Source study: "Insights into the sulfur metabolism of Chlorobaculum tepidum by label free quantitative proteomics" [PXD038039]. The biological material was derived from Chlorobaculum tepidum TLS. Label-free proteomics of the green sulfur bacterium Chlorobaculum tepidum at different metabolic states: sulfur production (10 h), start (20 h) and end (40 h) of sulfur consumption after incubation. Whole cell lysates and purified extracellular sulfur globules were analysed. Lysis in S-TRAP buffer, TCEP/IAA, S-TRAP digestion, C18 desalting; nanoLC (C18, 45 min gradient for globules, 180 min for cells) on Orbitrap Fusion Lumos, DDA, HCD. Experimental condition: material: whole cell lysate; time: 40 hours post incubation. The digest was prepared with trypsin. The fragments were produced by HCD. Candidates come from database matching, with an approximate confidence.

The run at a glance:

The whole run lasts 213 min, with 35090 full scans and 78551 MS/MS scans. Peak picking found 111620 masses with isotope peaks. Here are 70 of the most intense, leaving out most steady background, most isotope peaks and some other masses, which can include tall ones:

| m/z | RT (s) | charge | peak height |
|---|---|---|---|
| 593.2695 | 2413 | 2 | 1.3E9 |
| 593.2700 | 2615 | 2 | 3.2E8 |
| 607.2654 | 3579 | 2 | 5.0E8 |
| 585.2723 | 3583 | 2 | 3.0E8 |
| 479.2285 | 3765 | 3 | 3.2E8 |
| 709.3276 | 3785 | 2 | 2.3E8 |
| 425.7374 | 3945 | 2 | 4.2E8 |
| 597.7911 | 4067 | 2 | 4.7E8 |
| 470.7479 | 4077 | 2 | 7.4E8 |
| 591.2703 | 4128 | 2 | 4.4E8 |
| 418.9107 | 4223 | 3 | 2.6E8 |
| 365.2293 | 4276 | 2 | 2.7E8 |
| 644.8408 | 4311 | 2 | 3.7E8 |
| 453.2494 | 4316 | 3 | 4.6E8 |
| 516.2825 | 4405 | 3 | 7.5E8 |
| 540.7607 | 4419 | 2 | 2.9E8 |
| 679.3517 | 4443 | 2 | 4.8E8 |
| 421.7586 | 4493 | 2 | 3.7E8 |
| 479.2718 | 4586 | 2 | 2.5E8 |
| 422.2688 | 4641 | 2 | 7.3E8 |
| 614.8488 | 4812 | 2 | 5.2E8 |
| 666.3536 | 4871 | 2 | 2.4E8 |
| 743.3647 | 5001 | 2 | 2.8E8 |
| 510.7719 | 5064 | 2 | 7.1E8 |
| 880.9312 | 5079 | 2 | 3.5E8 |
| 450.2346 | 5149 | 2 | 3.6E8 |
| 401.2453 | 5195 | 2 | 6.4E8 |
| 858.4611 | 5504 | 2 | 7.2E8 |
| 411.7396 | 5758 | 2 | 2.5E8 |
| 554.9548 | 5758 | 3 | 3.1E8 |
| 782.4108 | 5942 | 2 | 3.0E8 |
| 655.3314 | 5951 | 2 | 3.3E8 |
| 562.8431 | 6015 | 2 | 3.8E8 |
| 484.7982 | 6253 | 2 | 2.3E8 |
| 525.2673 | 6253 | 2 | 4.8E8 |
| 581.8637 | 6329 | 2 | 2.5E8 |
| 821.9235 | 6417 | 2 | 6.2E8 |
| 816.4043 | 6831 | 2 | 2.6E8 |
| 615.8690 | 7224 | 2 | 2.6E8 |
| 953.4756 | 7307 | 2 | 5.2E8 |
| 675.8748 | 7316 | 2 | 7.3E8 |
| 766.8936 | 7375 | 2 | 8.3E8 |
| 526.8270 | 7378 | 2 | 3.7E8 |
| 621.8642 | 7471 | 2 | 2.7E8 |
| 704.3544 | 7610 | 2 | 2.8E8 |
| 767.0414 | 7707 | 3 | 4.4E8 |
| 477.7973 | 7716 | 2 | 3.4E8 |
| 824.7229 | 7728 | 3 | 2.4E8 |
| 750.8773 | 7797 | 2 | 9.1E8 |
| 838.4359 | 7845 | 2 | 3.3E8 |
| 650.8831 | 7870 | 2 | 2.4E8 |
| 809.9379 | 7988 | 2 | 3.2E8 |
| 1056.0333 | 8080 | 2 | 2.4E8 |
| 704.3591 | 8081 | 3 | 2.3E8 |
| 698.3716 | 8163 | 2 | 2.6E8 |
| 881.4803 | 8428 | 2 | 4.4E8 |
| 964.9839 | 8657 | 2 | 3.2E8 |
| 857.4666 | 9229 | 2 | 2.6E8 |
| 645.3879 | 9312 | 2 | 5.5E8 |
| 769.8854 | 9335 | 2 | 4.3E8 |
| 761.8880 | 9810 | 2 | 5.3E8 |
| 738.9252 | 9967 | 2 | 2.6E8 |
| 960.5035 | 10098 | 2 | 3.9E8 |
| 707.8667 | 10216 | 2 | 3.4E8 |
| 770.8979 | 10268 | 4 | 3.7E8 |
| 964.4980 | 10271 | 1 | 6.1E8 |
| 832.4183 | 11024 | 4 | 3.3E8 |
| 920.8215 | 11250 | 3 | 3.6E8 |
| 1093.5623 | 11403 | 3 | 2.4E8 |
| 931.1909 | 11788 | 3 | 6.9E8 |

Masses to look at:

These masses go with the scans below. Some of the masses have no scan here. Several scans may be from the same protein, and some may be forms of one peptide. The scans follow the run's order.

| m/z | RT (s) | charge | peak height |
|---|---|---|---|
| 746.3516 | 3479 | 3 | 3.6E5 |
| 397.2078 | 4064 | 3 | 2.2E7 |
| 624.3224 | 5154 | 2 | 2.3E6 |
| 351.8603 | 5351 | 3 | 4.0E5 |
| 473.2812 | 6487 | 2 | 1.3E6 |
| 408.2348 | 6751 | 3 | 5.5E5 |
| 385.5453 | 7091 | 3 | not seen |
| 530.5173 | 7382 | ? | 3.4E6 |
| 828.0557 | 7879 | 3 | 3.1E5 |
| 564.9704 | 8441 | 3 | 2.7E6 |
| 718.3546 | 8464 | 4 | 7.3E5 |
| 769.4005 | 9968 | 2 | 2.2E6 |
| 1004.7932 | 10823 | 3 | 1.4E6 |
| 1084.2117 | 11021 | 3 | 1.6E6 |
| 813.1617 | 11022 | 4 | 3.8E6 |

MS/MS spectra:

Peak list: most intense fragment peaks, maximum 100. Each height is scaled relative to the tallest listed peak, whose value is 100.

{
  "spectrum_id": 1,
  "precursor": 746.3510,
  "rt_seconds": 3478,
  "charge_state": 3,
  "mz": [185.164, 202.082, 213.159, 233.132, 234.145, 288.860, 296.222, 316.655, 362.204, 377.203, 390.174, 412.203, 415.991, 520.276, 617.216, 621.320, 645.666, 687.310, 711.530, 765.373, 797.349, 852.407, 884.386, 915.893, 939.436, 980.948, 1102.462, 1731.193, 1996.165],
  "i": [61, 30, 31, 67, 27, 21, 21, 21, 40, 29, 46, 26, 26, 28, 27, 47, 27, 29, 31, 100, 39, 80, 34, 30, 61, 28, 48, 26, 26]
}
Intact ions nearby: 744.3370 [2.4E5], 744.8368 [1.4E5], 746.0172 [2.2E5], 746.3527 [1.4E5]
Putative peptide: none found
Some peaks fit a peptide that may have been co-isolated: VLPPPPSSSM(ox)SSNSSGSTSAQSK [z=3] - 213.159 (b2), 234.145 (y2), 362.204 (y3), 520.276 (y5), 621.320 (y6), 765.373 (y8), 852.407 (y9), 939.436 (y10)

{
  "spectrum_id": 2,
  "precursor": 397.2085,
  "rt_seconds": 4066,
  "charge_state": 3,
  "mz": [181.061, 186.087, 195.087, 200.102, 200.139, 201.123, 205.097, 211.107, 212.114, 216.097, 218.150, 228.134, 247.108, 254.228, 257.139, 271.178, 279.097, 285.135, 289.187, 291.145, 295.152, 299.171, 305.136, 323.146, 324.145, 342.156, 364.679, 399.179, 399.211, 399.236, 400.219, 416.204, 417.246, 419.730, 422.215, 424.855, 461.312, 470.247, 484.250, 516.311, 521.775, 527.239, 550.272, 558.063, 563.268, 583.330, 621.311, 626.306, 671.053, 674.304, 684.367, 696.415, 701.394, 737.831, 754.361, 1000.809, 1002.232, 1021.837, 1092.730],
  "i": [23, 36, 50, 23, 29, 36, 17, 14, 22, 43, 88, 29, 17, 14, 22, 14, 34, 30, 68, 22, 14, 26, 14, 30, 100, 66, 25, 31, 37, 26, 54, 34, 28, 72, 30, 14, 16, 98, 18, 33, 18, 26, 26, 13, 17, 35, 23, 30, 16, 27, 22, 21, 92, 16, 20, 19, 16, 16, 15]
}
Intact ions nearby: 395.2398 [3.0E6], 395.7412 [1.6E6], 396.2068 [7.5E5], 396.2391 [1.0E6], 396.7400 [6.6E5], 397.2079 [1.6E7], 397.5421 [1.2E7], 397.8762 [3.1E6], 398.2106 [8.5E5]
Putative peptide: FGFHGQVQAAK [0.99]
From: UPF0324 membrane protein CT0845 (CT0845, Q8KE45)
Assignments: 200.139 (y2-H2O), 201.123 (y2-NH3), 205.097 (b2), 218.150 (y2), 271.178 (y3-H2O), 289.187 (y3), 299.171 (int. VQA), 323.146 (int. HGQ), 342.156 (int. GFH), 399.179 (int. GFHG), 399.236 (y4-H2O), 400.219 (y4-NH3), 417.246 (y4), 419.730 (y8(2+)), 422.215 (int. HGQV), 516.311 (y5), 521.775 (y10(2+)), 674.304 (b6), 684.367 (y7-NH3), 701.394 (y7)
Likely also present: SQYDLIASHR [z=3] - 216.097 (b2), 399.211 (y3), 470.247 (y4), 583.330 (y5), 696.415 (y6)

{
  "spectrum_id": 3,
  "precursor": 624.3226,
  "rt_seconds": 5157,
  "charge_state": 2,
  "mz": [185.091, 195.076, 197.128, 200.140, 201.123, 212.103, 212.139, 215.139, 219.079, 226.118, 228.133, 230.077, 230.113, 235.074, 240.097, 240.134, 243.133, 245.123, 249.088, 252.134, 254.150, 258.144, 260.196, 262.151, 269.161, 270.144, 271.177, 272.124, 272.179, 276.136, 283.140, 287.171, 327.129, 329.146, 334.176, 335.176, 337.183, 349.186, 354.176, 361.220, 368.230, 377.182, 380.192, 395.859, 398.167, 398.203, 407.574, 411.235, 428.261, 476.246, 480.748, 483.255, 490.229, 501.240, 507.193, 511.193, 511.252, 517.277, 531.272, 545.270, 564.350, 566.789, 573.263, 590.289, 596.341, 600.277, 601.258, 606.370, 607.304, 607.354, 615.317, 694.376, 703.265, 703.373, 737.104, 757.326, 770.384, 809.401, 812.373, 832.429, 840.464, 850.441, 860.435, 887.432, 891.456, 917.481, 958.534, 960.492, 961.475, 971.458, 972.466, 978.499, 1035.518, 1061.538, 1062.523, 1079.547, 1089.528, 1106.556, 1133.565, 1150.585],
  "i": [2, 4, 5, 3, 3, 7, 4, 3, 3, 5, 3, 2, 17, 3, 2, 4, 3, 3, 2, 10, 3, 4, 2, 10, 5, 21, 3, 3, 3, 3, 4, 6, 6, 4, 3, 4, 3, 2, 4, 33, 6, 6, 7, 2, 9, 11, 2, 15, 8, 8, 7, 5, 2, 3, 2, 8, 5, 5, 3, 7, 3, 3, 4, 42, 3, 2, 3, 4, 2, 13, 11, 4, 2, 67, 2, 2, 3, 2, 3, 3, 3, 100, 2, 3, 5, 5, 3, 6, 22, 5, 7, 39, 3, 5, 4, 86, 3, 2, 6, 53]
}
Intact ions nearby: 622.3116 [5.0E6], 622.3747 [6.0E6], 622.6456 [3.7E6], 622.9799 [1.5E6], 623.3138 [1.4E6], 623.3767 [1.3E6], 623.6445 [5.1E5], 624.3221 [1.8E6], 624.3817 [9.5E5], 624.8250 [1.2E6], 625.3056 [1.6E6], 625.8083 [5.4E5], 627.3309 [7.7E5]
Putative peptide: PATQFINDVSR [0.99]
From: UPF0324 membrane protein CT0845 (CT0845, Q8KE45)
Assignments: 200.140 (int. IN-CO), 212.103 (int. TQ-H2O), 228.133 (int. IN), 230.077 (int. ND), 230.113 (int. TQ), 245.123 (y2-NH3), 252.134 (b3-H2O), 262.151 (y2), 270.144 (b3), 276.136 (int. QF), 329.146 (int. NDV), 361.220 (y3), 377.182 (int. TQF), 380.192 (b4-H2O), 398.203 (b4), 476.246 (y4), 480.748 (y8-H2O(2+)), 490.229 (int. FIND), 517.277 (a5), 531.272 (y9-H2O(2+)), 545.270 (b5), 566.789 (y10-H2O(2+)), 573.263 (y5-NH3), 590.289 (y5), 615.317 (precursor-H2O(2+)), 703.373 (y6), 832.429 (y7-H2O), 850.441 (y7), 887.432 (b8), 960.492 (y8-H2O), 961.475 (y8-NH3), 978.499 (y8), 1061.538 (y9-H2O), 1062.523 (y9-NH3), 1079.547 (y9), 1133.565 (y10-NH3), 1150.585 (y10)

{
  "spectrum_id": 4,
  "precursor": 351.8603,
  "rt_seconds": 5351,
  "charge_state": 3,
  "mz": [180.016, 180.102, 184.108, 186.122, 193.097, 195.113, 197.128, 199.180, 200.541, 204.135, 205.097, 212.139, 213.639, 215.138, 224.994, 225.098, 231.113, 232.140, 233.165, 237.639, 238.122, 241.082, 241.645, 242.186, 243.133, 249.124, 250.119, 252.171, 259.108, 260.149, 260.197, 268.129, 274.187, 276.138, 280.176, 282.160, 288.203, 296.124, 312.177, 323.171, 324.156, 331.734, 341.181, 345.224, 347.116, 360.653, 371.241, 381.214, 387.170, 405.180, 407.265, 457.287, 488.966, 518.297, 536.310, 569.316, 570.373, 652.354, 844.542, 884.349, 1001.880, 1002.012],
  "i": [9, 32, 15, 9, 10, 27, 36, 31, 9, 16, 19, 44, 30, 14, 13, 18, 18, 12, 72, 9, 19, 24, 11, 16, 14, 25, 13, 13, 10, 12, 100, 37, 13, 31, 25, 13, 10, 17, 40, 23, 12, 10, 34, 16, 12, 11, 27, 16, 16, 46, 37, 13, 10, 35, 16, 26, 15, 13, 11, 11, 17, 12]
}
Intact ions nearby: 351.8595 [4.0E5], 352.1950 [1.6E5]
Putative peptide: M(ox)KELEFLK [0.99]
From: Methylenetetrahydrofolate reductase (metF, Q8KCP5)
Assignments: 204.135 (y3(2+)), 212.139 (b2-CH4SO), 242.186 (y2-H2O), 259.108 (b2-NH3), 260.149 (y6(3+)), 260.197 (y2), 276.138 (b2), 324.156 (b5(2+)), 341.181 (b3-CH4SO), 387.170 (b3-H2O), 405.180 (b3), 407.265 (y3), 518.297 (y4-H2O), 536.310 (y4)

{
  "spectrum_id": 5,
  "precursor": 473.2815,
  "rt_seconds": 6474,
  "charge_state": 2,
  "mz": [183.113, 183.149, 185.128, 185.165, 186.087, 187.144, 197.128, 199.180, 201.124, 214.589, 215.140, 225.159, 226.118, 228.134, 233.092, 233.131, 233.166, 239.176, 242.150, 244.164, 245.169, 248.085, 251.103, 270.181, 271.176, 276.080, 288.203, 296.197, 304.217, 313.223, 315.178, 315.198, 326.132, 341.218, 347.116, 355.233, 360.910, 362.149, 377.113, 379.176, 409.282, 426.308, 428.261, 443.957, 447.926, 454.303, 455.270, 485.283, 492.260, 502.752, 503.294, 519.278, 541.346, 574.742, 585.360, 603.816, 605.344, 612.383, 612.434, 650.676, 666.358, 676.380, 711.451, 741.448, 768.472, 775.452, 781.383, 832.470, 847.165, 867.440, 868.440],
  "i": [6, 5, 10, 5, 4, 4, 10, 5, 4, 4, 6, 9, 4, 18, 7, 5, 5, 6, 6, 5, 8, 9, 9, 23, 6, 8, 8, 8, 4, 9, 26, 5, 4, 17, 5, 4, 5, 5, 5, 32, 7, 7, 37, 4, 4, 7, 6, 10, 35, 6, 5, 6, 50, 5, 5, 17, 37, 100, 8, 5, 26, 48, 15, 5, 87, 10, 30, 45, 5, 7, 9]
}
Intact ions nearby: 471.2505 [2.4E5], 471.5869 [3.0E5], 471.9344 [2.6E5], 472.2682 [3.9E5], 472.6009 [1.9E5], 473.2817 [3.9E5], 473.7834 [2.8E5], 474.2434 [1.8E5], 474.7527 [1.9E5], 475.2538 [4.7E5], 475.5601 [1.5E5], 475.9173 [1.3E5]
Putative peptide: IGVALLGM(ox)R [0.99]
From: UPF0324 membrane protein CT0845 (CT0845, Q8KE45)
Assignments: 228.134 (int. GVA), 270.181 (b3), 313.223 (a4), 315.178 (y3-CH4SO), 341.218 (b4), 355.233 (int. ALLG), 362.149 (y3-NH3), 379.176 (y3), 426.308 (a5), 428.261 (y4-CH4SO), 454.303 (b5), 492.260 (y4), 541.346 (y5-CH4SO), 605.344 (y5), 612.383 (y6-CH4SO), 676.380 (y6), 711.451 (y7-CH4SO), 768.472 (y8-CH4SO), 775.452 (y7), 832.470 (y8)

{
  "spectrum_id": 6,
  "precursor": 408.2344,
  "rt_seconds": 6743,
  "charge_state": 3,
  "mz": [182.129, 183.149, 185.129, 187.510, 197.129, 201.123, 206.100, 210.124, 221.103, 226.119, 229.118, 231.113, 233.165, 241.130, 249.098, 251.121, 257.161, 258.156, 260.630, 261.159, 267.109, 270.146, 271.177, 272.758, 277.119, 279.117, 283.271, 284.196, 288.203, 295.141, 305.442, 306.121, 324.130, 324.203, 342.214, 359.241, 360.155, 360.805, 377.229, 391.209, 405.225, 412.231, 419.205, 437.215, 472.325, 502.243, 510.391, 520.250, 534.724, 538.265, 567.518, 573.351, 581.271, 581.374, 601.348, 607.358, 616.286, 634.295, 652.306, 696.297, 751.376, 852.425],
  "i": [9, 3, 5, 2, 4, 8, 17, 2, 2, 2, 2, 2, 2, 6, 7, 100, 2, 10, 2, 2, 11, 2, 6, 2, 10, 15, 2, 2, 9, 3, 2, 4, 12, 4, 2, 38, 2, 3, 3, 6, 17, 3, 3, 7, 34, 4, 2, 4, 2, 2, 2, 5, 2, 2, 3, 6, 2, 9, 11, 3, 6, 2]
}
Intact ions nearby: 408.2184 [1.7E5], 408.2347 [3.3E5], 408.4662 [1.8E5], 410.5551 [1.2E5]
Putative peptide: EHGITNVLALR [0.99]
From: Methylenetetrahydrofolate reductase (metF, Q8KCP5)
Assignments: 249.098 (b2-H2O), 260.630 (b5-H2O(2+)), 267.109 (b2), 271.177 (y2-NH3), 284.196 (int. VLA), 288.203 (y2), 306.121 (b3-H2O), 324.130 (b3), 342.214 (y3-NH3), 359.241 (y3), 419.205 (b4-H2O), 437.215 (b4), 472.325 (y4), 520.250 (b5-H2O), 538.265 (b5), 634.295 (b6-H2O), 652.306 (b6), 751.376 (b7)

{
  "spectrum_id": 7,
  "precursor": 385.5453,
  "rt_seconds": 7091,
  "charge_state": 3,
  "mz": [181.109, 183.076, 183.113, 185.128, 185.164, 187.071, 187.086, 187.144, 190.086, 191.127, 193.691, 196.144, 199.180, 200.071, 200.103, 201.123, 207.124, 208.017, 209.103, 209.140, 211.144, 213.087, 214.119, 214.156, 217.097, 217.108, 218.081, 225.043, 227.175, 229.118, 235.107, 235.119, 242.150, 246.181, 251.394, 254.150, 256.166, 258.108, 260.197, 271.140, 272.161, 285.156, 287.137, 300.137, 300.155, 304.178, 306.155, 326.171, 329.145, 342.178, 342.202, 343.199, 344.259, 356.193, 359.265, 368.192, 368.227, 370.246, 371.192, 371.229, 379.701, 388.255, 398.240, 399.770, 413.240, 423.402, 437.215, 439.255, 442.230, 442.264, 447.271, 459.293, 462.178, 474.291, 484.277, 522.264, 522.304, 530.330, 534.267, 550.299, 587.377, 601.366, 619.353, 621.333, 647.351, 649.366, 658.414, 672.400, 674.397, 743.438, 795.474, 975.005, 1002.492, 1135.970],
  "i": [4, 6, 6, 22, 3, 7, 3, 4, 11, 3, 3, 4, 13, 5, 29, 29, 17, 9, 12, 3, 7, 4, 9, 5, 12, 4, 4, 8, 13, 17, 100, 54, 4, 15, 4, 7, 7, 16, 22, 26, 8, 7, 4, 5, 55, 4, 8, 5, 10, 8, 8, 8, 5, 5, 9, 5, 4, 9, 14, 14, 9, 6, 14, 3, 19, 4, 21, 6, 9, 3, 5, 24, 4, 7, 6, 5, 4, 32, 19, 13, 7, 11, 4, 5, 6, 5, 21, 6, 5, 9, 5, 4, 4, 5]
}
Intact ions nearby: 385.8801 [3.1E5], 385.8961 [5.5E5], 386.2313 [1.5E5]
Putative peptide: DFPHAIDLVK [0.99]
From: Methylenetetrahydrofolate reductase (metF, Q8KCP5)
Assignments: 235.107 (a2), 246.181 (y2), 359.265 (y3), 398.240 (y7(2+)), 474.291 (y4), 587.377 (y5), 658.414 (y6), 795.474 (y7)

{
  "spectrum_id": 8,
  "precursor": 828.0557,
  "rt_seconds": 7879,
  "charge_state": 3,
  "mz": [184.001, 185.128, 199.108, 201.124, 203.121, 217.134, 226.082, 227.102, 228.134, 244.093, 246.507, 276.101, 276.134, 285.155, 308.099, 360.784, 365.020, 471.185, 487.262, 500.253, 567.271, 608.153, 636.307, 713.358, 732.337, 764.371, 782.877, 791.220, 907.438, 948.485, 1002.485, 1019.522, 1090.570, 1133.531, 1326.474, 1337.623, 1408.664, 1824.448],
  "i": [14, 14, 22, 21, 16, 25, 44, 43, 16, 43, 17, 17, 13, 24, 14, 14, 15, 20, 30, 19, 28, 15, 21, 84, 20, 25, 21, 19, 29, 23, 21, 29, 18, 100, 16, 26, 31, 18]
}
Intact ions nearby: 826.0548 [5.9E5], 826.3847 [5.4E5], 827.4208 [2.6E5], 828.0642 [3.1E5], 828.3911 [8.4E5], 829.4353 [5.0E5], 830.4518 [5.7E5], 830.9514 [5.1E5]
Putative peptide: ENFPEMGIGVAGFPEGHPETPNR [0.90]
From: Methylenetetrahydrofolate reductase (metF, Q8KCP5)
Assignments: 199.108 (int. TP), 226.082 (b2-H2O), 227.102 (int. PE), 228.134 (int. GIG), 244.093 (b2), 276.134 (int. AGF), 285.155 (int. GVAG), 471.185 (b4-NH3), 487.262 (y4), 567.271 (y10(2+)), 713.358 (y6), 782.877 (y15(2+)), 907.438 (y8), 1133.531 (y10), 1337.623 (y12), 1408.664 (y13)
Likely also present: M(ox)QQYAQQAIGEQAAALQAQFDR [z=3] - 276.101 (b2), 636.307 (y5), 764.371 (y6), 948.485 (y8), 1019.522 (y9), 1090.570 (y10)

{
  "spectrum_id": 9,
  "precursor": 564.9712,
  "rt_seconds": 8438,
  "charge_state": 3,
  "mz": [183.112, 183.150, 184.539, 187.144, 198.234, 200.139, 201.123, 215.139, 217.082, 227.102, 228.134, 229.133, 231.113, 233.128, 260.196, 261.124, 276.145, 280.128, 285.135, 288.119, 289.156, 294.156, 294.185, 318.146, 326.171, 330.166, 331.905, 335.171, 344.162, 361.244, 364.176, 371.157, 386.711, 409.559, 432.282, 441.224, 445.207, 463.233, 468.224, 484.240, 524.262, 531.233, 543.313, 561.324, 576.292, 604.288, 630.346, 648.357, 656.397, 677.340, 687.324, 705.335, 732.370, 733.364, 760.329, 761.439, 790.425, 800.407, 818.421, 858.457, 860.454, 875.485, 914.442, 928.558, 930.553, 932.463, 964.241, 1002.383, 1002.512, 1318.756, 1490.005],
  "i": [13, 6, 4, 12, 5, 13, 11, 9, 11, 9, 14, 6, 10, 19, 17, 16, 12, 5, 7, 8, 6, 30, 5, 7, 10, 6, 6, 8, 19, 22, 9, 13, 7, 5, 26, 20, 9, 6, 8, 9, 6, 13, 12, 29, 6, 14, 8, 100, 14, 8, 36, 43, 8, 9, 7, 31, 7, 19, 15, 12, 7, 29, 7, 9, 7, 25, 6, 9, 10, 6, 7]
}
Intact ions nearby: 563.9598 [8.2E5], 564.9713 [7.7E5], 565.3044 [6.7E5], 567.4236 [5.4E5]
Putative peptide: GVHFYTLNLSEATLK [0.99]
From: Methylenetetrahydrofolate reductase (metF, Q8KCP5)
Assignments: 183.112 (int. LS-H2O), 187.144 (int. TL-CO), 200.139 (int. LN-CO), 201.123 (int. LS), 215.139 (int. TL), 217.082 (int. SE), 228.134 (int. LN), 260.196 (y2), 276.145 (b3-H2O), 285.135 (int. HF), 288.119 (int. SEA), 294.156 (b3), 330.166 (int. LSE), 344.162 (b6-H2O(2+)), 361.244 (y3), 432.282 (y4), 441.224 (b4), 543.313 (y5-H2O), 561.324 (y5), 576.292 (a5), 604.288 (b5), 630.346 (y6-H2O), 648.357 (y6), 677.340 (a6), 687.324 (b6-H2O), 705.335 (b6), 761.439 (y7), 790.425 (a7), 800.407 (b7-H2O), 818.421 (b7), 858.457 (y8-NH3), 875.485 (y8), 932.463 (b8)

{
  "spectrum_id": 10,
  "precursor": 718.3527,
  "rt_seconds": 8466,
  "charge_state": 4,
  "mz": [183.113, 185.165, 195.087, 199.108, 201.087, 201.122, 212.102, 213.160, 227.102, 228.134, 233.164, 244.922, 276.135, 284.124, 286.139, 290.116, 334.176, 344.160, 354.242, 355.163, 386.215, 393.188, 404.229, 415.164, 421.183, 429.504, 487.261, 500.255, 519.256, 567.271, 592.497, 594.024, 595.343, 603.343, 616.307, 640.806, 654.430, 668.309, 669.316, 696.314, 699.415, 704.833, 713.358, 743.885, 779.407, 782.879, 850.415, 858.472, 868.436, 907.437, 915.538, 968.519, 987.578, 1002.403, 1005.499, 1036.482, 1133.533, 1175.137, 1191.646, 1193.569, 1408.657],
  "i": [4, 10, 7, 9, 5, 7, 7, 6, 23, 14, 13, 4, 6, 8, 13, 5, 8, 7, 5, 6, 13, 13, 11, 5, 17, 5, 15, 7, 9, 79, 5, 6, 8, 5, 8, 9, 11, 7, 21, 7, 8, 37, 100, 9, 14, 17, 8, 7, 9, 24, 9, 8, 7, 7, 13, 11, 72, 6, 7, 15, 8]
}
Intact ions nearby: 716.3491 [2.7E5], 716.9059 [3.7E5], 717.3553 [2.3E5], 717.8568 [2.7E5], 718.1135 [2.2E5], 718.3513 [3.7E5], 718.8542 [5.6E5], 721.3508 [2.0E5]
Against scan 8, this peptide measures about 388.24 Da heavier. Shared peaks include scan 8's y4, y6, y8, y10, y10(2+), y13 and y15(2+).
Putative peptide: FIKENFPEMGIGVAGFPEGHPETPNR [0.99]
From: Methylenetetrahydrofolate reductase (metF, Q8KCP5)
Assignments: 195.087 (int. GH), 199.108 (int. TP), 212.102 (int. PN), 227.102 (int. PE), 228.134 (int. GIG), 233.164 (a2), 276.135 (int. AGF), 284.124 (int. PEG), 386.215 (y3), 415.164 (int. PEMG), 421.183 (int. PEGH), 487.261 (y4), 519.256 (int. KENF), 567.271 (y10(2+)), 616.307 (y5), 640.806 (y11(2+)), 669.316 (y12(2+)), 696.314 (y13-NH3(2+)), 704.833 (y13(2+)), 713.358 (y6), 779.407 (b6), 782.879 (y15(2+)), 850.415 (y7), 907.437 (y8), 1005.499 (b8), 1036.482 (y9), 1133.533 (y10), 1193.569 (b10), 1408.657 (y13)

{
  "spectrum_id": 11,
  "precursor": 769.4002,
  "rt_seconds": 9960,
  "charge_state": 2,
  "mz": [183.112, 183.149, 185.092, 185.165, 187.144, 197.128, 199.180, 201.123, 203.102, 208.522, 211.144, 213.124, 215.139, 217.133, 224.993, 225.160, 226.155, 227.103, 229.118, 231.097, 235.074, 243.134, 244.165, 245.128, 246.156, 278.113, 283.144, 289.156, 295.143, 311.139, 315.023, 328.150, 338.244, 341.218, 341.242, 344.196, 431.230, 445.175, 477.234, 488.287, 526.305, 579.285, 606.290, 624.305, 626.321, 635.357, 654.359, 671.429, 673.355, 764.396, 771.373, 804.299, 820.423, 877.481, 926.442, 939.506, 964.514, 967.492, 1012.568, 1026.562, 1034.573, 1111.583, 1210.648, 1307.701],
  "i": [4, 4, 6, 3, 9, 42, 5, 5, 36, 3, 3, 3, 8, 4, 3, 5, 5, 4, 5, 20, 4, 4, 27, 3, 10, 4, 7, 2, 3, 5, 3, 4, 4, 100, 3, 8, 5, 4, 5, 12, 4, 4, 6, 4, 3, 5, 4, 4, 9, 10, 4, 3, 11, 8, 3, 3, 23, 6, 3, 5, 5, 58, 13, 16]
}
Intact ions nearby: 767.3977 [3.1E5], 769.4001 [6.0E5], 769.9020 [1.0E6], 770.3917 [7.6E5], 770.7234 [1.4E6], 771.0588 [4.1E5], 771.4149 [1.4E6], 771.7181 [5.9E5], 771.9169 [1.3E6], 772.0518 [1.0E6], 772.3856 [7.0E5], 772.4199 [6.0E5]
Putative peptide: TEPVFSLEFFPPK [0.99]
From: Methylenetetrahydrofolate reductase (metF, Q8KCP5)
Assignments: 183.112 (int. SL-H2O), 197.128 (int. PV), 201.123 (int. SL), 203.102 (a2), 215.139 (int. LE-CO), 217.133 (int. FP-CO), 226.155 (y2-H2O), 227.103 (int. EP), 231.097 (b2), 243.134 (int. LE), 244.165 (y2), 245.128 (int. FP), 295.143 (int. FF), 328.150 (b3), 341.218 (y3), 344.196 (int. PVF), 431.230 (int. PVFS), 477.234 (int. FSLE), 488.287 (y4), 635.357 (y5), 654.359 (y11(2+)), 673.355 (int. PVFSLE), 764.396 (y6), 877.481 (y7), 964.514 (y8), 1111.583 (y9), 1210.648 (y10), 1307.701 (y11)

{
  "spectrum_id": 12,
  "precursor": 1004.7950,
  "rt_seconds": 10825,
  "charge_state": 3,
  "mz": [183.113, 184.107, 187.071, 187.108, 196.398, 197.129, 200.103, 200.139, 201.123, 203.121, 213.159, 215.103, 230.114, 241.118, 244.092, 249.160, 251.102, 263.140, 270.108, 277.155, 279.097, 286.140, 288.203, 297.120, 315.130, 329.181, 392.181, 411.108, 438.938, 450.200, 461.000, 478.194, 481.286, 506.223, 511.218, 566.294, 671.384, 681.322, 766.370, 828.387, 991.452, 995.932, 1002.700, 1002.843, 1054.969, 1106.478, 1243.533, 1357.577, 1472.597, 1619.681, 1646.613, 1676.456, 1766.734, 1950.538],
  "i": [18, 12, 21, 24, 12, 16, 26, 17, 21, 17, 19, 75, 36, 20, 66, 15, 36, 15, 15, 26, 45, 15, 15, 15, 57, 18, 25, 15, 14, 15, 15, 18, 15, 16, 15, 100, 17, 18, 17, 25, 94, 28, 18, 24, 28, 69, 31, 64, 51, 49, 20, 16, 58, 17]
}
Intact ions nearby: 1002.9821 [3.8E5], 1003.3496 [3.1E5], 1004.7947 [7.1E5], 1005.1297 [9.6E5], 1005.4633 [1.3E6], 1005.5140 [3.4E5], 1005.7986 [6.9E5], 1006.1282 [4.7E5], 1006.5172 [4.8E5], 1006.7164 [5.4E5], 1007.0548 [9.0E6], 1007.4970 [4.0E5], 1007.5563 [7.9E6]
Putative peptide: VDAGADYIVTQLFFDNHDYFDYVER [0.99]
From: Methylenetetrahydrofolate reductase (metF, Q8KCP5)
Assignments: 183.113 (int. VT-H2O), 187.071 (int. DA), 187.108 (a2), 200.103 (int. AGA), 201.123 (int. VT), 213.159 (int. IV), 215.103 (b2), 230.114 (int. TQ), 244.092 (int. DAG), 249.160 (int. YI-CO), 251.102 (int. DY-CO), 263.140 (int. YV), 277.155 (int. YI), 279.097 (int. DY), 286.140 (b3), 315.130 (int. DAGA), 329.181 (int. VTQ), 392.181 (int. DYI), 511.218 (b6-H2O), 566.294 (y4), 681.322 (y5), 828.387 (y6), 991.452 (y7), 995.932 (y15-NH3(2+)), 1054.969 (y16(2+)), 1106.478 (y8), 1243.533 (y9), 1357.577 (y10), 1472.597 (y11), 1619.681 (y12), 1766.734 (y13)

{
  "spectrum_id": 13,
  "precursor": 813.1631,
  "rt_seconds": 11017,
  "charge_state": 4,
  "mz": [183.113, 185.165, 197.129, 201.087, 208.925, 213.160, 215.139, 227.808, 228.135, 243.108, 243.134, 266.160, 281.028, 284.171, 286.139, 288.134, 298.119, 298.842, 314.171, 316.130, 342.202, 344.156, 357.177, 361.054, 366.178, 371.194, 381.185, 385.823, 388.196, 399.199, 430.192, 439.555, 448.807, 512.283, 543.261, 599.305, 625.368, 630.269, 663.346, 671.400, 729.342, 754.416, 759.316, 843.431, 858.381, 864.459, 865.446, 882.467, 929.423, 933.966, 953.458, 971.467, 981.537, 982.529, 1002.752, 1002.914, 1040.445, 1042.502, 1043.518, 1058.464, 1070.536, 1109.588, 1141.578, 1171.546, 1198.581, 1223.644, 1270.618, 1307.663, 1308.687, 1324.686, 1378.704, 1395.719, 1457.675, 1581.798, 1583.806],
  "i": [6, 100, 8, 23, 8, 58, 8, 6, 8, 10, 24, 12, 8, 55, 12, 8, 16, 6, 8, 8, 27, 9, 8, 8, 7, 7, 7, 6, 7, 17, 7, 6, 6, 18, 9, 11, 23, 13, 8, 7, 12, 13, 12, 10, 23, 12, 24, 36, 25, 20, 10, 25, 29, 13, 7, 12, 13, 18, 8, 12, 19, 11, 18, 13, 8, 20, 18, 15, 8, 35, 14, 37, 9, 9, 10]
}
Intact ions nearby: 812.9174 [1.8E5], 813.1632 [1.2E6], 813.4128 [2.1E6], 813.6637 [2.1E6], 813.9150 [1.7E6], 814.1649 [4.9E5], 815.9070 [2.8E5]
Putative peptide: VLEAADDKEVAEIGVEWATNQVQELLDHK [0.99]
From: Methylenetetrahydrofolate reductase (metF, Q8KCP5)
Assignments: 185.165 (a2), 201.087 (int. EA), 213.160 (b2), 215.139 (int. LE-CO), 228.135 (int. QV), 243.108 (int. NQ), 243.134 (int. LE), 266.160 (y2-H2O), 284.171 (y2), 286.139 (int. GVE), 288.134 (int. EW-CO), 298.119 (int. EW-H2O), 314.171 (int. LEA), 316.130 (int. EW), 342.202 (b3), 344.156 (int. TNQ), 357.177 (int. VQE), 366.178 (int. LDH), 371.194 (int. QEL), 381.185 (y3-H2O), 399.199 (y3), 430.192 (int. ADDK), 512.283 (y4), 599.305 (b6), 625.368 (y5), 754.416 (y6), 864.459 (y7-H2O), 865.446 (y7-NH3), 882.467 (y7), 933.966 (y16(2+)), 953.458 (b9-H2O), 971.467 (b9), 981.537 (y8), 1070.536 (b10), 1109.588 (y9), 1141.578 (b11), 1223.644 (y10), 1270.618 (b12), 1307.663 (y11-NH3), 1324.686 (y11), 1378.704 (y12-NH3), 1395.719 (y12), 1581.798 (y13)

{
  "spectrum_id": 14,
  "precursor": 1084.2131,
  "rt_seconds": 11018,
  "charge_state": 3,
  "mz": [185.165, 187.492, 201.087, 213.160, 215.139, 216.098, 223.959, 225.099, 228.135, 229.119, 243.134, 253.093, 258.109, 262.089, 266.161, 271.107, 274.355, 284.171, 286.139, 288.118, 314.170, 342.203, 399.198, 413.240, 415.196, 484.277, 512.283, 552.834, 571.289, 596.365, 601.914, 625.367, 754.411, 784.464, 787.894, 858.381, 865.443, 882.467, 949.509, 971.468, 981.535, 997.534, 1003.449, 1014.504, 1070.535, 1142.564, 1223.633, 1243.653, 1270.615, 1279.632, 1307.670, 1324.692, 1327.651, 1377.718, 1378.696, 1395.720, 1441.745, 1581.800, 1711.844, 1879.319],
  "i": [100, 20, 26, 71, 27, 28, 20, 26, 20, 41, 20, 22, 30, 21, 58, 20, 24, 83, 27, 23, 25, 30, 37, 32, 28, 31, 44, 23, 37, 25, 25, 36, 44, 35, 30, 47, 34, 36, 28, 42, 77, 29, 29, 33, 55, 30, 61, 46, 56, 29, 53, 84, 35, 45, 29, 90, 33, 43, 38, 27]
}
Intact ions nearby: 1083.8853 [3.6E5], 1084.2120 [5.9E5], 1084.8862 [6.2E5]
Putative peptide: VLEAADDKEVAEIGVEWATNQVQELLDHK as its M+1 isotope [0.99]
From: Methylenetetrahydrofolate reductase (metF, Q8KCP5)
Assignments: 185.165 (a2), 201.087 (int. EA), 213.160 (b2), 215.139 (int. LE-CO), 216.098 (int. TN), 225.099 (int. DH-CO), 228.135 (int. QV), 229.119 (int. EV), 243.134 (int. LE), 253.093 (int. DH), 258.109 (int. QE), 266.161 (y2-H2O), 284.171 (y2), 286.139 (int. GVE), 314.170 (int. LEA), 342.203 (b3), 399.198 (y3), 413.240 (b4), 415.196 (int. VEW), 484.277 (b5), 512.283 (y4), 571.289 (b11(2+)), 625.367 (y5), 754.411 (y6), 865.443 (y7-NH3), 882.467 (y7), 971.468 (b9), 981.535 (y8), 1070.535 (b10), 1223.633 (y10), 1270.615 (b12), 1324.692 (y11), 1377.718 (y12-H2O), 1378.696 (y12-NH3), 1395.720 (y12), 1581.800 (y13)

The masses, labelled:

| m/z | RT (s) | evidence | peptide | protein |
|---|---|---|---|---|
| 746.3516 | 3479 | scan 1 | unassigned | - |
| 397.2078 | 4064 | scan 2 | FGFHGQVQAAK | CT0845 |
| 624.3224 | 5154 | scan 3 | PATQFINDVSR | CT0845 |
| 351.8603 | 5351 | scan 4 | M(ox)KELEFLK | metF |
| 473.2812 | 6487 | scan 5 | IGVALLGM(ox)R | CT0845 |
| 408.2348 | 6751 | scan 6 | EHGITNVLALR | metF |
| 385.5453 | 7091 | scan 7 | DFPHAIDLVK | metF |
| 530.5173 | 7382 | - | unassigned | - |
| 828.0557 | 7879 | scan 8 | ENFPEMGIGVAGFPEGHPETPNR | metF |
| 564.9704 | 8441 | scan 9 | GVHFYTLNLSEATLK | metF |
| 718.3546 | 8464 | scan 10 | FIKENFPEMGIGVAGFPEGHPETPNR | metF |
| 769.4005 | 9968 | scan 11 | TEPVFSLEFFPPK | metF |
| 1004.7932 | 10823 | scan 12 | VDAGADYIVTQLFFDNHDYFDYVER | metF |
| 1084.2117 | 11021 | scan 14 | VLEAADDKEVAEIGVEWATNQVQELLDHK as its M+1 isotope | metF |
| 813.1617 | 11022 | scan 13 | VLEAADDKEVAEIGVEWATNQVQELLDHK | metF |

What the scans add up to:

- Scans 2, 3 and 5: 3 peptides of UPF0324 membrane protein CT0845 (CT0845, Q8KE45). These scans cover residues 20-30, 96-104 and 299-309 of its 358 residues.
- Scans 4, 6, 7, 8, 9, 10, 11, 12, 13 and 14: 9 peptides of Methylenetetrahydrofolate reductase (metF, Q8KCP5). These scans cover residues 11-23, 98-108, 124-167, 170-194, 237-265 and 268-282 of its 290 residues.